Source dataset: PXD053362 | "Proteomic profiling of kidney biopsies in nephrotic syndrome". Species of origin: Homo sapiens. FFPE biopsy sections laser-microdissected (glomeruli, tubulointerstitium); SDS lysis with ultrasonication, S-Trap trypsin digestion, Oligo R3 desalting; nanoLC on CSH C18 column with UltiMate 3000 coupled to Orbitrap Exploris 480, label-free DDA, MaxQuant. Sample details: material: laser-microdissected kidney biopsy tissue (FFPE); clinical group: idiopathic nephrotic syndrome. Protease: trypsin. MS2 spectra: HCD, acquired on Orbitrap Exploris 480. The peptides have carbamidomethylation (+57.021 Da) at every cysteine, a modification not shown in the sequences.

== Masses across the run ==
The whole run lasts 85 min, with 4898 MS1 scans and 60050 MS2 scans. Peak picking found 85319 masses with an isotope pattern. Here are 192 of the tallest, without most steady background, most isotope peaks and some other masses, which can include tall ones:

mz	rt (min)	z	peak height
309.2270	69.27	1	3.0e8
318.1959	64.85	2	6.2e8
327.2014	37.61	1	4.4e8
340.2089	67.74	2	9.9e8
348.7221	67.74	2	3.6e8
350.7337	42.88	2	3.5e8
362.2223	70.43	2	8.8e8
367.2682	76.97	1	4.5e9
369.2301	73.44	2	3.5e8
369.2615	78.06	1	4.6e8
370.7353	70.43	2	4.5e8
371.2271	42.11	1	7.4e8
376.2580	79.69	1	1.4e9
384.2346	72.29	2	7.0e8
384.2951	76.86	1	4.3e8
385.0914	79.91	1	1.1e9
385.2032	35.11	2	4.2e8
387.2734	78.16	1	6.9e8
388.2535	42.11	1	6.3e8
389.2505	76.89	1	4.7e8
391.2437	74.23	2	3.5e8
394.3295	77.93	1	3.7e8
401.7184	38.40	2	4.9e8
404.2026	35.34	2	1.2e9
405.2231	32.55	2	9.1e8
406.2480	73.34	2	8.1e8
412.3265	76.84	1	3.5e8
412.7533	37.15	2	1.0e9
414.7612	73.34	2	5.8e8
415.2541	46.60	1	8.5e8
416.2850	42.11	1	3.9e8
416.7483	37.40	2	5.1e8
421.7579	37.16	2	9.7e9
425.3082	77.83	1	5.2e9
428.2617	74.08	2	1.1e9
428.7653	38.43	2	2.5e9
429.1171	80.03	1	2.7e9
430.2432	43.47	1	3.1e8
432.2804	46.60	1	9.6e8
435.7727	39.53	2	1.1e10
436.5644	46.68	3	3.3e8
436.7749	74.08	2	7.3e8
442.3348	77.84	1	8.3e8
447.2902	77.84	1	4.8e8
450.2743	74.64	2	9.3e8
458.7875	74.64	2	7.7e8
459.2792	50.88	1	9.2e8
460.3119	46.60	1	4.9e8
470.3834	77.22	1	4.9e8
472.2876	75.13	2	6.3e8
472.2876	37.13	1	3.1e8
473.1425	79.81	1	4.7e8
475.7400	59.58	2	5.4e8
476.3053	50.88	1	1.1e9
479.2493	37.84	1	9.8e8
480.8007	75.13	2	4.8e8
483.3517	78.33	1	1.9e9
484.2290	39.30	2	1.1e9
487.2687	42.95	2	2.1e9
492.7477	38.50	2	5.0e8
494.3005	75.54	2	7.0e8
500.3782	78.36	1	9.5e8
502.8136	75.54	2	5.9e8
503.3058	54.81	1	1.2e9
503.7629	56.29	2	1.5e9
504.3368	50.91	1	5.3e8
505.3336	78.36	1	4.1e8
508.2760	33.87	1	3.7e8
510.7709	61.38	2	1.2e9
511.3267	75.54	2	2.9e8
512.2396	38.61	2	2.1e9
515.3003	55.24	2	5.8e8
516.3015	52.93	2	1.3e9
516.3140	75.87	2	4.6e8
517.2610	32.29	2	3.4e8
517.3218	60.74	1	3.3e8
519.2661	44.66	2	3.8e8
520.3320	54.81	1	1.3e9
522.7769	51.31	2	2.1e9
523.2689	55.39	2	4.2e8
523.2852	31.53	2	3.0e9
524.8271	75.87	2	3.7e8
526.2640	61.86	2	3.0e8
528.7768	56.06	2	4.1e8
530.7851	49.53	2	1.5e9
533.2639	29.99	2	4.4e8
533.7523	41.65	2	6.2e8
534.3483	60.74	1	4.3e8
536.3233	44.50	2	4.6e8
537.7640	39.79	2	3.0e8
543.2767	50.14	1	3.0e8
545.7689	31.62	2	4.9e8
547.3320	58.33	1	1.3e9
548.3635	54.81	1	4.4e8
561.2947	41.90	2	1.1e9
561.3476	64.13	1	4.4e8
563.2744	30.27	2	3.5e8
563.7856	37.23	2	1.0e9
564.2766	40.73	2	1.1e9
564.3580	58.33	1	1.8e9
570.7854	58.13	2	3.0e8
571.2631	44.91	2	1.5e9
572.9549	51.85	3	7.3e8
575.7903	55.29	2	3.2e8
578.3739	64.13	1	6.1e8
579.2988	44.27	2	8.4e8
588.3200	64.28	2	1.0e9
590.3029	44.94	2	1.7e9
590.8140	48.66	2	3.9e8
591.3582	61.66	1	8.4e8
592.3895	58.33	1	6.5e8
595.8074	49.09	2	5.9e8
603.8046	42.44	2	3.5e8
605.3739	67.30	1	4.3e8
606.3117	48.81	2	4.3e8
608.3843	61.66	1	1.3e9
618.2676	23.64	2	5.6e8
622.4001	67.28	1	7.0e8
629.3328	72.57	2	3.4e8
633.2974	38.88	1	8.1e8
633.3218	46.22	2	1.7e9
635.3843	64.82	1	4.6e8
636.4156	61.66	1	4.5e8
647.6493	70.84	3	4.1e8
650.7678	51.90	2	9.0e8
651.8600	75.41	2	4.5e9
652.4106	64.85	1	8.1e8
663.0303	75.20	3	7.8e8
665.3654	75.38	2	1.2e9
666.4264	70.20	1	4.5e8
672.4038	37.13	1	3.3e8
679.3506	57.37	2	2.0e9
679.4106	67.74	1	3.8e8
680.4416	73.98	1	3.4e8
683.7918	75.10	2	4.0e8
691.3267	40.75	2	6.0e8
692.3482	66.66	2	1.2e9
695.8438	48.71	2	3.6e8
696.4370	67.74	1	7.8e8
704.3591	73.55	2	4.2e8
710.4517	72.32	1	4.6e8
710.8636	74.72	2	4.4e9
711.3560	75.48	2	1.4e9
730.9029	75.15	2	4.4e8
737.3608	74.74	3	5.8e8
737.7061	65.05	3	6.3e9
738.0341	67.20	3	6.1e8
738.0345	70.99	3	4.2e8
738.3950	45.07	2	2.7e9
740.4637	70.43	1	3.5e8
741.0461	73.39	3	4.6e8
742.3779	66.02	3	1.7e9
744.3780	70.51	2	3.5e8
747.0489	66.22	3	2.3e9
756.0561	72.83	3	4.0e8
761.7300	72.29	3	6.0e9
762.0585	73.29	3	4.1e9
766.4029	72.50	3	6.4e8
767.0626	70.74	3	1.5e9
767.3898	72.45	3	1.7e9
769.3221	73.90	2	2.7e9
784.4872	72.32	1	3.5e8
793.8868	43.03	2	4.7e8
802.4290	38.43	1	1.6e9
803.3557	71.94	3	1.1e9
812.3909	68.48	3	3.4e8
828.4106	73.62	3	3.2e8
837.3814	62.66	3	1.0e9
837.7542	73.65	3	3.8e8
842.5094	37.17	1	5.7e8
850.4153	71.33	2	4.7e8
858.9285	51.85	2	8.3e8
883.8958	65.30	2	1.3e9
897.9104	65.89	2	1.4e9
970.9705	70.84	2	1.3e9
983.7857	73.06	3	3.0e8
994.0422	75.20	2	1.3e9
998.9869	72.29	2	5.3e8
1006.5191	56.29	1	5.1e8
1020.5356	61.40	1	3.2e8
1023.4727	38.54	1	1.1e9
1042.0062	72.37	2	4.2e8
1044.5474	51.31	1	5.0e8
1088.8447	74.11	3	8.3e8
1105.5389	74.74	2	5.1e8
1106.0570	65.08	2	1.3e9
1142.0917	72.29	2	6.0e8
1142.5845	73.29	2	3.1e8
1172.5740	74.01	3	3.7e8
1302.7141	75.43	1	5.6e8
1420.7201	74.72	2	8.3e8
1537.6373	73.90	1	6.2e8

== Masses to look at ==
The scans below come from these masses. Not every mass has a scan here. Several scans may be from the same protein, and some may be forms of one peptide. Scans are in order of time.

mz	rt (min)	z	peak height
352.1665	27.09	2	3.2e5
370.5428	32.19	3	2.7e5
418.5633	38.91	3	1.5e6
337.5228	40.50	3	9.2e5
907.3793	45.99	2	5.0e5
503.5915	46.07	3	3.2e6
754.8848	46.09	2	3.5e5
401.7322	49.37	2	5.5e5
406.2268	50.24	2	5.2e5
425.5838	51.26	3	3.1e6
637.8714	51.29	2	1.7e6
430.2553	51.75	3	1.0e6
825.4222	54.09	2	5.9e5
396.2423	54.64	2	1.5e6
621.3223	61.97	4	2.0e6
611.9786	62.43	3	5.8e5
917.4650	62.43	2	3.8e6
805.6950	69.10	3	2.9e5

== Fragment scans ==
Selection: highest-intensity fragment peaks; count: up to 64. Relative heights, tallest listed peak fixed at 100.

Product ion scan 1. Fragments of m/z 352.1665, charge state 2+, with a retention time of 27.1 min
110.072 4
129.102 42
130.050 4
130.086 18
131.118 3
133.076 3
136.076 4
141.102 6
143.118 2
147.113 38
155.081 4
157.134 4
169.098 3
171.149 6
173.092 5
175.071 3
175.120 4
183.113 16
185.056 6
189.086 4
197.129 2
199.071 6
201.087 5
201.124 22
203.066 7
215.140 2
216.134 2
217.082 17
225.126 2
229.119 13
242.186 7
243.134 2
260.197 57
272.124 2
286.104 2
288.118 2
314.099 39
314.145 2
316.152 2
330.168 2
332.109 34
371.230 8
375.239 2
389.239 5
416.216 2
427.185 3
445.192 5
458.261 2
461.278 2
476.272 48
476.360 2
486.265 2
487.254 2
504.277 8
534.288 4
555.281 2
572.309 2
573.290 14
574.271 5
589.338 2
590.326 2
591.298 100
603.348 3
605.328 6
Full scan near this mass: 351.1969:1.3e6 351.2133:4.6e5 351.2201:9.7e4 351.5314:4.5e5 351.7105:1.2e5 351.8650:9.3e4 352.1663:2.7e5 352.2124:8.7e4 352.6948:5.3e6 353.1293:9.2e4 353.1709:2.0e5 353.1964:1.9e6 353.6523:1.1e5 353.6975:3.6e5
Identified fragments: y(1) (147.113), y(4) (416.216), y(5) (487.254), b(2) (217.082), b(3) (288.118), y(1)-H2O (129.102), y(1)-NH3 (130.086), b(2)-H2O (199.071), a(2) (189.086)
Rank 1: ESAGDPK
Confidence: leaning, 70%
Other possibilities: anything else [doubtful, 30%]

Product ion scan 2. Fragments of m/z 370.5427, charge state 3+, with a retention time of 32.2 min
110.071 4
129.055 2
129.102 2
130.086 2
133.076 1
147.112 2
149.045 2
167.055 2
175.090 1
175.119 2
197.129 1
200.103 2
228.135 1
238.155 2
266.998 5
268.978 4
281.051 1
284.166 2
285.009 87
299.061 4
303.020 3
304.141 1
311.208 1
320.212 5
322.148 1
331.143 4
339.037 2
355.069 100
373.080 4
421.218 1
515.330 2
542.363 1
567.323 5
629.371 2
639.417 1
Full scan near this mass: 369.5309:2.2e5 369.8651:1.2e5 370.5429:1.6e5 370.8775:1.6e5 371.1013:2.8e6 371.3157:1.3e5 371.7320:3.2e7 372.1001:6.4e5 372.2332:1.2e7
Identified fragments: y(1) (147.112), y(5) (567.323), y(5)++ (284.166), b(3) (331.143), y(1)-H2O (129.102), y(1)-NH3 (130.086), a(2) (175.090), imm(H) (110.071)
Rank 1: MAQLVPSHVK
Confidence: tentative, 40%
Other possibilities: anything else [tentative, 60%]

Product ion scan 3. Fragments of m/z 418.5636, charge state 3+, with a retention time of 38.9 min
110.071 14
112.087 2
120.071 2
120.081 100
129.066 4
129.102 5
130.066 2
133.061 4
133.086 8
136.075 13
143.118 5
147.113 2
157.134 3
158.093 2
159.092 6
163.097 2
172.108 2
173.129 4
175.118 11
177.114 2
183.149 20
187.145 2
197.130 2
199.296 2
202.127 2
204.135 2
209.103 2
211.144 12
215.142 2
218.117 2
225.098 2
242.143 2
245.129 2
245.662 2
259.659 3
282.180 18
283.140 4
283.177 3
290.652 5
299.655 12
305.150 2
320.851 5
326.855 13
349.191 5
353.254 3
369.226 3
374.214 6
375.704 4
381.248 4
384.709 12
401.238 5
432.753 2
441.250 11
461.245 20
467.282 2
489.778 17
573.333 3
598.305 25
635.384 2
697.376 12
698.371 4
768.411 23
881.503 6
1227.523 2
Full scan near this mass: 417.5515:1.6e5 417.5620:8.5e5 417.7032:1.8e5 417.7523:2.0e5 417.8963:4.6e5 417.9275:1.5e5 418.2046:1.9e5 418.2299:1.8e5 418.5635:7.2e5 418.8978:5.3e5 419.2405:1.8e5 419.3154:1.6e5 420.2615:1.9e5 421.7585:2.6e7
Identified fragments: y(1) (175.118), y(4) (374.214), y(5) (461.245), y(6) (598.305), y(6)++ (299.655), y(7) (697.376), y(7)++ (349.191), y(8) (768.411), y(8)++ (384.709), y(9) (881.503), y(9)++ (441.250), y(10)++ (489.778), y(10)+++ (326.855), b(2) (129.066), y(1)-NH3 (158.093), y(6)-H2O++ (290.652), y(8)-H2O++ (375.704), internal PL-CO (183.149), internal PL (211.144), internal HS (225.098), internal FP (245.129), internal PLA (282.180), internal PLAV (381.248), imm(H) (110.071), imm(R-NH3) (112.087), imm(F) (120.081)
Rank 1: AGFPLAVHSGAAR
Confidence: confident, 99%
Other possibilities: none

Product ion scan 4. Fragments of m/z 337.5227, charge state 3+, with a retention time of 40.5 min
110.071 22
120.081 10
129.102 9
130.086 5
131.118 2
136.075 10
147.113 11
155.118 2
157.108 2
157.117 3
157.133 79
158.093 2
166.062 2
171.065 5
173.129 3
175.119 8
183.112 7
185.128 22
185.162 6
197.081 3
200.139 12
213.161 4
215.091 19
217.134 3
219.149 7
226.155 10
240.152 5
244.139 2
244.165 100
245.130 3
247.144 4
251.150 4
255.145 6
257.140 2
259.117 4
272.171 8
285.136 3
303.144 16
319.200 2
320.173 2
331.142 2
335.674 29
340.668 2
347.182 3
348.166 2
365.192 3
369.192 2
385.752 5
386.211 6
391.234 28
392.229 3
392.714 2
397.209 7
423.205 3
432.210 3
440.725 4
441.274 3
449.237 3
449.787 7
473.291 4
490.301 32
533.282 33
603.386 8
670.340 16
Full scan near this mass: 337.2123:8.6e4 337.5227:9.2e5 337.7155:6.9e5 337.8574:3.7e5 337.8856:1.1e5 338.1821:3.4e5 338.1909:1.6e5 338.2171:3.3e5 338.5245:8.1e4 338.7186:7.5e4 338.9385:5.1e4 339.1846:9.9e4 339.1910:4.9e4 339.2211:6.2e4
Identified fragments: y(1) (175.119), y(2) (272.171), y(3) (386.211), y(4) (533.282), y(5) (670.340), y(5)++ (335.674), y(7)++ (449.237), y(1)-H2O (157.108), y(1)-NH3 (158.093), y(2)-NH3 (255.145), y(7)-NH3++ (440.725), a(2) (200.139), internal NLH (365.192), imm(H) (110.071), imm(F) (120.081)
Rank 1: LNLHFNPR
Confidence: confident, 99%
Other possibilities: none

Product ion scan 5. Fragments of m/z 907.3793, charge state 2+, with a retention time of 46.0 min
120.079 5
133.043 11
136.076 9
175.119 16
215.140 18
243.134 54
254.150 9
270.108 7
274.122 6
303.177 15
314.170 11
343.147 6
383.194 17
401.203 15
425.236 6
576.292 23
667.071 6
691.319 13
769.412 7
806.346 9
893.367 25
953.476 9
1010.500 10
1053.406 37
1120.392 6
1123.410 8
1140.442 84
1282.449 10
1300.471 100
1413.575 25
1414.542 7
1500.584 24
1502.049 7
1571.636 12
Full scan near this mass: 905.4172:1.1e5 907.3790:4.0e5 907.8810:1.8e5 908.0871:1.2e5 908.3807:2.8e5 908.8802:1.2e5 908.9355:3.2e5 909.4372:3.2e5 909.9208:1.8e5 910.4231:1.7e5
Identified fragments: y(1) (175.119), y(2) (303.177), y(4) (576.292), y(5) (691.319), y(6) (806.346), y(7) (893.367), y(8) (1053.406), y(9) (1140.442), y(10) (1300.471), y(12) (1500.584), y(13) (1571.636), b(2) (243.134), b(3) (314.170), b(4) (401.203), y(9)-NH3 (1123.410), y(10)-H2O (1282.449), b(4)-H2O (383.194), a(2) (215.140), internal LC (274.122), imm(C(cam)) (133.043)
Rank 1: LEASLCSCSDDCLQR
Confidence: confident, 99%
Other possibilities: none

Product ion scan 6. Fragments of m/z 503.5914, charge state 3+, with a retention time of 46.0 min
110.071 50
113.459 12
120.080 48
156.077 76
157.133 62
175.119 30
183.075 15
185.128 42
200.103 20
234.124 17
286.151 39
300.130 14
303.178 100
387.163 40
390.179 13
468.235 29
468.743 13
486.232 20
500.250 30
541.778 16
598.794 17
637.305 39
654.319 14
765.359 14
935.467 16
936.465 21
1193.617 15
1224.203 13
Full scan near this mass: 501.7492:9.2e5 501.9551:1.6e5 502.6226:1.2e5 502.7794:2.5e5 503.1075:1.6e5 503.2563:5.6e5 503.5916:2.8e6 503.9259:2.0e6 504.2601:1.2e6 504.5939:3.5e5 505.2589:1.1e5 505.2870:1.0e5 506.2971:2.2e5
Identified fragments: y(1) (156.077), y(3) (300.130), y(4) (387.163), y(5) (500.250), y(6) (637.305), y(7) (765.359), y(9) (935.467), y(9)++ (468.235), y(10)++ (541.778), y(11)++ (598.794), b(2) (185.128), a(2) (157.133), internal AQ (200.103), internal QNF (390.179), imm(H) (110.071), imm(F) (120.080)
Rank 1: IAQNFGLQHLSSGH
Confidence: confident, 99%
Other possibilities: none

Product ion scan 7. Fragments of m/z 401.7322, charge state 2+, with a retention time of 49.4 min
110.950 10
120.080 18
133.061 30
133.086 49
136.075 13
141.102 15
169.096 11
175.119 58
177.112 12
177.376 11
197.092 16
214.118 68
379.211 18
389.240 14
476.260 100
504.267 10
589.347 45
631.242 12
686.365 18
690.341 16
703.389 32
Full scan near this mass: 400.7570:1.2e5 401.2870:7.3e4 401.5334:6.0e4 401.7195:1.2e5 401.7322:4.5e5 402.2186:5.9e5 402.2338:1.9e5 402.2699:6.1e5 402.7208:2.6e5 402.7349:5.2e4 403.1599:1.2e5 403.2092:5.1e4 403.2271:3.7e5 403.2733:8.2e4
Identified fragments: y(1) (175.119), y(3) (379.211), y(4) (476.260), y(5) (589.347), y(6) (703.389), b(2) (214.118), y(6)-NH3 (686.365), b(2)-NH3 (197.092), imm(F) (120.080)
Rank 1: VNLPFGR
Confidence: confident, 99%
Other possibilities: none

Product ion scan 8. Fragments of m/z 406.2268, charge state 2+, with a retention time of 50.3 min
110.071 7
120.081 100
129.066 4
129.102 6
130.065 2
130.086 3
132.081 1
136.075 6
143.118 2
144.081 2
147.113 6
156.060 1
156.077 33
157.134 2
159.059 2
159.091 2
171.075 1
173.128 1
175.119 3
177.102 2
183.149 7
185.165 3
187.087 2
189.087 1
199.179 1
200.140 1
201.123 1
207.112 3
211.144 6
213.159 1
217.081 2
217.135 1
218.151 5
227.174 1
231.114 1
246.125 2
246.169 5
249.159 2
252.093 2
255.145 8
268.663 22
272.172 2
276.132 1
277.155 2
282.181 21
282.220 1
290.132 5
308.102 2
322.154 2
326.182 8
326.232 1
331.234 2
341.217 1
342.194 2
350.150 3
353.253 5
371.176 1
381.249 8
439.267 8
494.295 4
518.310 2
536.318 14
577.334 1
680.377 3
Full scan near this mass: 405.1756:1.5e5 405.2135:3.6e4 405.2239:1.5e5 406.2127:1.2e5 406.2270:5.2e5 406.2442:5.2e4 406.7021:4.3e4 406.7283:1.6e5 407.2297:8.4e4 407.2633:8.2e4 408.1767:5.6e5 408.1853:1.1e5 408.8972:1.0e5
Compared with scan 3, this peptide measures about 442.23 Da lighter. Recurring here: that scan's b(2). Shifted by that mass, divided by the ion's charge: that scan's y(6) to 156.077 (y(1) here), y(7) to 255.145 (y(2) here), y(8) to 326.182 (y(3) here), y(9) to 439.267 (y(4) here), y(10)++ to 268.663 (y(5)++ here).
Identified fragments: y(1) (156.077), y(2) (255.145), y(3) (326.182), y(4) (439.267), y(5) (536.318), y(5)++ (268.663), y(6)++ (342.194), b(2) (129.066), b(3) (276.132), internal PL-CO (183.149), internal PL (211.144), internal PLA (282.181), internal PLAV (381.249), imm(H) (110.071), imm(F) (120.081)
Rank 1: AGFPLAVH
Confidence: confident, 99%
Other possibilities: none

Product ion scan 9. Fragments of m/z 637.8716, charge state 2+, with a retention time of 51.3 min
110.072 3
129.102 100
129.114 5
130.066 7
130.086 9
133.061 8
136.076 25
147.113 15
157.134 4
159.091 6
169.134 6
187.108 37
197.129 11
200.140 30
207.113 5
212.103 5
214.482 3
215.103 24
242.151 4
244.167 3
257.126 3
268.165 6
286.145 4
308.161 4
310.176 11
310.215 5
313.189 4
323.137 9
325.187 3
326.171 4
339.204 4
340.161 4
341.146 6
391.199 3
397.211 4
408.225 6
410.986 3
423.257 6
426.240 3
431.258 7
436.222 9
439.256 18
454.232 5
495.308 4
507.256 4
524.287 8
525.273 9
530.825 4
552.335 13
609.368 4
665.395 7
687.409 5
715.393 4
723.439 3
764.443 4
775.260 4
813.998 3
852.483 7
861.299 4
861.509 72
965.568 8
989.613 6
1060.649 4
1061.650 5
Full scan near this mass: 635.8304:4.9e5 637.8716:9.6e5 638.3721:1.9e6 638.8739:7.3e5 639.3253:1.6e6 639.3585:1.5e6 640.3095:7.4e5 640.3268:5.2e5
Identified fragments: y(1) (147.113), y(2) (310.176), y(3) (423.257), y(5) (665.395), y(7) (861.509), y(7)++ (431.258), y(8) (989.613), y(8)++ (495.308), y(9) (1060.649), y(9)++ (530.825), b(2) (215.103), b(3) (286.145), b(7) (723.439), b(8) (852.483), b(9) (965.568), y(1)-H2O (129.102), y(1)-NH3 (130.086), b(4)-NH3 (397.211), a(2) (187.108), internal PV-CO (169.134), internal PV (197.129), internal AK (200.140), internal PVI (310.215), internal PVIE (439.256), imm(Y) (136.076), y(9) 13C (1061.650)
Rank 1: DVAKPVIELYK
Confidence: confident, 99%
Other possibilities: none

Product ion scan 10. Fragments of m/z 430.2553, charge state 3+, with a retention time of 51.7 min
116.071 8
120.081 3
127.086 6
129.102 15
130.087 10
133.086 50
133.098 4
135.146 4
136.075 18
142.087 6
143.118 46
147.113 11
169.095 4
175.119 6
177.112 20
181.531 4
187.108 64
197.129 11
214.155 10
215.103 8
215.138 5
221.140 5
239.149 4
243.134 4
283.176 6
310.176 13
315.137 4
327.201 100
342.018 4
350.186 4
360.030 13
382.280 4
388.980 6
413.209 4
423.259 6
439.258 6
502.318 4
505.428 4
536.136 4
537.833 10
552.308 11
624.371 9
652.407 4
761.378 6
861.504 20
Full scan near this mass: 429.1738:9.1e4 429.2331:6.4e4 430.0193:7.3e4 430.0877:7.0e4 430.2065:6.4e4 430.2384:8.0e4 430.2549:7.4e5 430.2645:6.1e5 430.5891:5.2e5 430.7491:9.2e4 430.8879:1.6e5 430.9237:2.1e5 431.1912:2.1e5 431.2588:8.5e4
Compared with scan 9, this peptide measures about 14.02 Da heavier. The peaks in common include scan 9's b(2), y(1), y(2), y(3) and y(7). Moved by the same mass, divided by the ion's charge: that scan's y(8)++ to 502.318, y(9)++ to 537.833.
Identified fragments: y(1) (147.113), y(2) (310.176), y(3) (423.259), y(4) (552.308), y(7) (861.504), y(8)++ (502.318), y(9)++ (537.833), b(2) (215.103), b(6) (624.371), y(1)-H2O (129.102), y(1)-NH3 (130.087), a(2) (187.108), internal PVIE (439.258), imm(Y) (136.075)
Rank 1: DVAK[+14.0157]PVIELYK
Confidence: fairly confident, 90%
Other possibilities: none

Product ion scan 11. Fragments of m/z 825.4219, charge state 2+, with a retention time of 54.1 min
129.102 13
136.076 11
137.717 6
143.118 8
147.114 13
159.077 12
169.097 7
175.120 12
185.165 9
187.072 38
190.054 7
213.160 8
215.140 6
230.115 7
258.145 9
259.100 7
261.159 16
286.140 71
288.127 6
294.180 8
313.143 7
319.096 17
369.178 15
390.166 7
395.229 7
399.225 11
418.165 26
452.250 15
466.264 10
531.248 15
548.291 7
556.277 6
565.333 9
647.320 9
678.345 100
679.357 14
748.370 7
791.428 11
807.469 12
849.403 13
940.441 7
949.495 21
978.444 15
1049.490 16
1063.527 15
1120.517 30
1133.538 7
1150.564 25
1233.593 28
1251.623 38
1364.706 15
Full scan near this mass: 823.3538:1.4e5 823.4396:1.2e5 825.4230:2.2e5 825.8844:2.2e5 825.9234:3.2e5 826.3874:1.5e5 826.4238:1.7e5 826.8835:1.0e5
Identified fragments: y(1) (147.114), y(3) (466.264), y(5) (678.345), y(6) (791.428), y(8) (949.495), y(9) (1063.527), y(10) (1150.564), y(11) (1251.623), y(12) (1364.706), b(2) (187.072), b(3) (286.140), b(4) (399.225), y(1)-H2O (129.102), y(10)-NH3 (1133.538), y(11)-H2O (1233.593), a(2) (159.077), a(3) (258.145), internal VI-CO (185.165), internal VI (213.160), internal IT (215.140), internal PDK[+27.9949] (369.178), imm(Y) (136.076)
Rank 1: DAVITSNGTLPDK[+27.9949]YK
Confidence: fairly confident, 90%
Other possibilities: none

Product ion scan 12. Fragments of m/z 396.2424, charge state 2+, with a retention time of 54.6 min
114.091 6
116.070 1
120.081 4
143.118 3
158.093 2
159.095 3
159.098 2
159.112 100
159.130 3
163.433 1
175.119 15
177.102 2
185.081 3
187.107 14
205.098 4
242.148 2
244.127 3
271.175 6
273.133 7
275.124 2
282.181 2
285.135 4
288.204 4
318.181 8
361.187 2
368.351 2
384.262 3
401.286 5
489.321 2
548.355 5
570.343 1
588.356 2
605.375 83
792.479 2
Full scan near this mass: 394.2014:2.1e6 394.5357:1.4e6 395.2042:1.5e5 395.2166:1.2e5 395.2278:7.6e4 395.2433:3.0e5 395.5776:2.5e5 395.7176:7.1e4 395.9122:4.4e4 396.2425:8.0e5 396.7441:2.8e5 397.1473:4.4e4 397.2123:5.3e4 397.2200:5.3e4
Identified fragments: y(1) (175.119), y(2) (288.204), y(4) (548.355), y(5) (605.375), b(2) (187.107), b(3) (244.127), y(1)-NH3 (158.093), y(2)-NH3 (271.175), a(2) (159.112), internal GIF (318.181), imm(F) (120.081)
Rank 1: VSGIFIR
Confidence: tentative, 40%
Other possibilities: VSGLFLR [tentative, 40%]; anything else [doubtful, 20%]
I/L variants: identical fragment masses.

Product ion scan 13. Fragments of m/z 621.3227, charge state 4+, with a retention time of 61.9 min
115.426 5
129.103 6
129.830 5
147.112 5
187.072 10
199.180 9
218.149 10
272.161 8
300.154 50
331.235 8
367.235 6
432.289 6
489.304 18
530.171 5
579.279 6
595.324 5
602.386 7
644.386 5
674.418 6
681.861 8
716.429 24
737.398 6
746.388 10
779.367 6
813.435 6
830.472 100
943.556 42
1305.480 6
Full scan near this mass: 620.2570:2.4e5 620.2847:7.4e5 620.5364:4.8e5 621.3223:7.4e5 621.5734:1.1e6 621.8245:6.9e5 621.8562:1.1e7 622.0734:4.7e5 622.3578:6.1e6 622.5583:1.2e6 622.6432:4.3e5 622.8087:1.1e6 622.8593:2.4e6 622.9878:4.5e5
Identified fragments: none made
Rank 1: not identified
Part of the spectrum fits: ADLINNLGTIAK (2+, m/z 621.86): y(1) (147.112), b(2) (187.072), y(2) (218.149), b(3) (300.154), y(3) (331.235), y(5) (489.304), y(6) (602.386), y(7) (716.429), y(8) (830.472), y(9) (943.556)

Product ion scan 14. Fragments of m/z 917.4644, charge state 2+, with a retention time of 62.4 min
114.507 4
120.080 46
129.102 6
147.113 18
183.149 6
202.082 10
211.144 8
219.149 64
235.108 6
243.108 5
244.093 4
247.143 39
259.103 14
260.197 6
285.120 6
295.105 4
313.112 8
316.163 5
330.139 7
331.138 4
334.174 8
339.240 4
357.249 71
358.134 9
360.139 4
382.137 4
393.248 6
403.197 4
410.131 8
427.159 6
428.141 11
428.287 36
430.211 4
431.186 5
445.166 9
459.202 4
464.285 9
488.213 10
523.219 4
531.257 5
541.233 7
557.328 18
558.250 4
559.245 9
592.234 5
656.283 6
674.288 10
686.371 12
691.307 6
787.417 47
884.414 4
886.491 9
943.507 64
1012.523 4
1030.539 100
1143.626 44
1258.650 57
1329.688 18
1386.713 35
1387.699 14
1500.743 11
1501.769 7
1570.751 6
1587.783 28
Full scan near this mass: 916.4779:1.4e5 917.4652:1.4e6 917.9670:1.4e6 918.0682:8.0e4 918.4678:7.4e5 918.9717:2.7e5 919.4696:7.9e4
Identified fragments: y(1) (147.113), y(2) (260.197), y(3) (357.249), y(4) (428.287), y(5) (557.328), y(6) (686.371), y(7) (787.417), y(8) (886.491), y(9) (943.507), y(10) (1030.539), y(11) (1143.626), y(12) (1258.650), y(13) (1329.688), y(14) (1386.713), y(15) (1500.743), y(16) (1587.783), b(2) (247.143), b(3) (334.174), b(7) (691.307), y(1)-H2O (129.102), y(3)-H2O (339.240), y(10)-H2O (1012.523), y(16)-NH3 (1570.751), b(3)-H2O (316.163), b(4)-H2O (430.211), b(5)-NH3 (488.213), b(6)-NH3 (559.245), a(2) (219.149), internal PL-CO (183.149), internal SN (202.082), internal PL (211.144), internal FS (235.108), internal NGA (243.108), internal GAD (244.093), internal SNG (259.103), internal SNGA (330.139), internal NGAD (358.134), internal TEE (360.139), imm(F) (120.080)
Rank 1: VFSNGADLSGVTEEAPLK
Confidence: confident, 99%
Other possibilities: none

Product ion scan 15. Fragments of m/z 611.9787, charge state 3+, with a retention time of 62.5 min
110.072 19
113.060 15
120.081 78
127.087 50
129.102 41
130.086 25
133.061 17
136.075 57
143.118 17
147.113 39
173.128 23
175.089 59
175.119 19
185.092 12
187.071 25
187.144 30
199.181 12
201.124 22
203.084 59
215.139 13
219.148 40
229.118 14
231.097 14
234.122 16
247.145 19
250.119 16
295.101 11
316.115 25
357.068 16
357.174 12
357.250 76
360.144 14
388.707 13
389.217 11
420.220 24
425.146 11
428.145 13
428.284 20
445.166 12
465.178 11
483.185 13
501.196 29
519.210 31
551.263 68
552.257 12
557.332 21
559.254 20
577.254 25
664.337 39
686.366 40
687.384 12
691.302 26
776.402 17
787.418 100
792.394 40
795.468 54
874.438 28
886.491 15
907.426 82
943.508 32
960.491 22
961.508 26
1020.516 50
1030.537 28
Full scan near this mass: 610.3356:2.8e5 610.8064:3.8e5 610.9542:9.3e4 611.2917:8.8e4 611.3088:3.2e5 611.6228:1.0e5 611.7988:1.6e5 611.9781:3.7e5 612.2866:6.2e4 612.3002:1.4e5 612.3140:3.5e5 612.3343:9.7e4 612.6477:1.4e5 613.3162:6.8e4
The same neutral mass as scan 14, in a different charge state and at about the same time. Recurring here: scan 14's y(3), y(4), y(5), y(6), y(7), y(8), y(9) and y(10).
Identified fragments: y(1) (147.113), y(3) (357.250), y(4) (428.284), y(5) (557.332), y(6) (686.366), y(7) (787.418), y(8) (886.491), y(9) (943.508), y(10) (1030.537), b(2) (247.145), b(7) (691.302), y(1)-H2O (129.102), y(1)-NH3 (130.086), b(6)-NH3 (559.254), a(2) (219.148), internal GADL (357.174), imm(F) (120.081)
Rank 1: VFSNGADLSGVTEEAPLK
Confidence: confident, 99%
Other possibilities: none

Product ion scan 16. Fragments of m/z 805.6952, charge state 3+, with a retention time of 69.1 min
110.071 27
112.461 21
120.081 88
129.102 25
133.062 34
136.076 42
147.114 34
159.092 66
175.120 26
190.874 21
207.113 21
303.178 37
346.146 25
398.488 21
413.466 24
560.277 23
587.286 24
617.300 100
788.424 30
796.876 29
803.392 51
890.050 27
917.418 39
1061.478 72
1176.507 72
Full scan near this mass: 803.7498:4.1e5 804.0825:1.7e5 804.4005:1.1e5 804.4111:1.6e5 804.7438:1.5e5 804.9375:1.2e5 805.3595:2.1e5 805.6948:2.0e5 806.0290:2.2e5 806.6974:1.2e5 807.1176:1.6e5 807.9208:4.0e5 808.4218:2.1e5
Identified fragments: y(1) (175.120), y(2) (303.178), y(4) (560.277), y(5) (617.300), y(6) (803.392), y(7) (917.418), y(9) (1061.478), y(10) (1176.507), b(3)-H2O (346.146), a(2) (207.113), imm(F) (120.081), imm(W) (159.092)
Rank 1: FSESTIVCNSLDGSNWGQEQR as its M+1 isotope
Confidence: fairly confident, 90%
Other possibilities: none

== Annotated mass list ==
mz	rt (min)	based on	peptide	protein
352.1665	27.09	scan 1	ESAGDPK (uncertain)	CCDC168, if the peptide is right
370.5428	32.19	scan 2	MAQLVPSHVK (only a guess)	EPHX1, if the peptide is right
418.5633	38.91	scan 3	AGFPLAVHSGAAR	PECR
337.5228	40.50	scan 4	LNLHFNPR	LGALS2
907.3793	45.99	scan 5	LEASLCSCSDDCLQR	ENPP3
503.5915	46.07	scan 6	IAQNFGLQHLSSGH	AK4
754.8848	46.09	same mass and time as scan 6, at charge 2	IAQNFGLQHLSSGH	AK4
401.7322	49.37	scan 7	VNLPFGR	ENPP3
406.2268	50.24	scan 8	AGFPLAVH	PECR
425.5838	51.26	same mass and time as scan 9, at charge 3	DVAKPVIELYK	AK4
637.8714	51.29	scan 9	DVAKPVIELYK	AK4
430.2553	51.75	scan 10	DVAK[+14.0157]PVIELYK	AK4
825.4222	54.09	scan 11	DAVITSNGTLPDK[+27.9949]YK	AASS
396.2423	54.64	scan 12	VSGIFIR (only a guess)	CCDC168 (or a close relative), if the peptide is right
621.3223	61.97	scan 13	unknown	-
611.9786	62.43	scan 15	VFSNGADLSGVTEEAPLK	SERPINA1
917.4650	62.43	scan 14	VFSNGADLSGVTEEAPLK	SERPINA1
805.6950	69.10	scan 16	FSESTIVCNSLDGSNWGQEQR as its M+1 isotope	LGALS2

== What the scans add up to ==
- Scans 3 and 8: 2 peptides of Peroxisomal trans-2-enoyl-CoA reductase (PECR, Q9BY49). These scans cover residues 163-175 of its 303 residues.
- Scans 4 and 16: 2 peptides of Galectin-2 (LGALS2, P05162). These scans cover residues 42-70 of its 132 residues.
- Scans 5 and 7: 2 peptides of Ectonucleotide pyrophosphatase/phosphodiesterase family member 3 (ENPP3, O14638). These scans cover residues 108-122 and 606-612 of its 875 residues.
- Scans 6, 9 and 10: 2 peptides of Adenylate kinase 4, mitochondrial (AK4, P27144). These scans cover residues 25-38 and 176-186 of its 223 residues.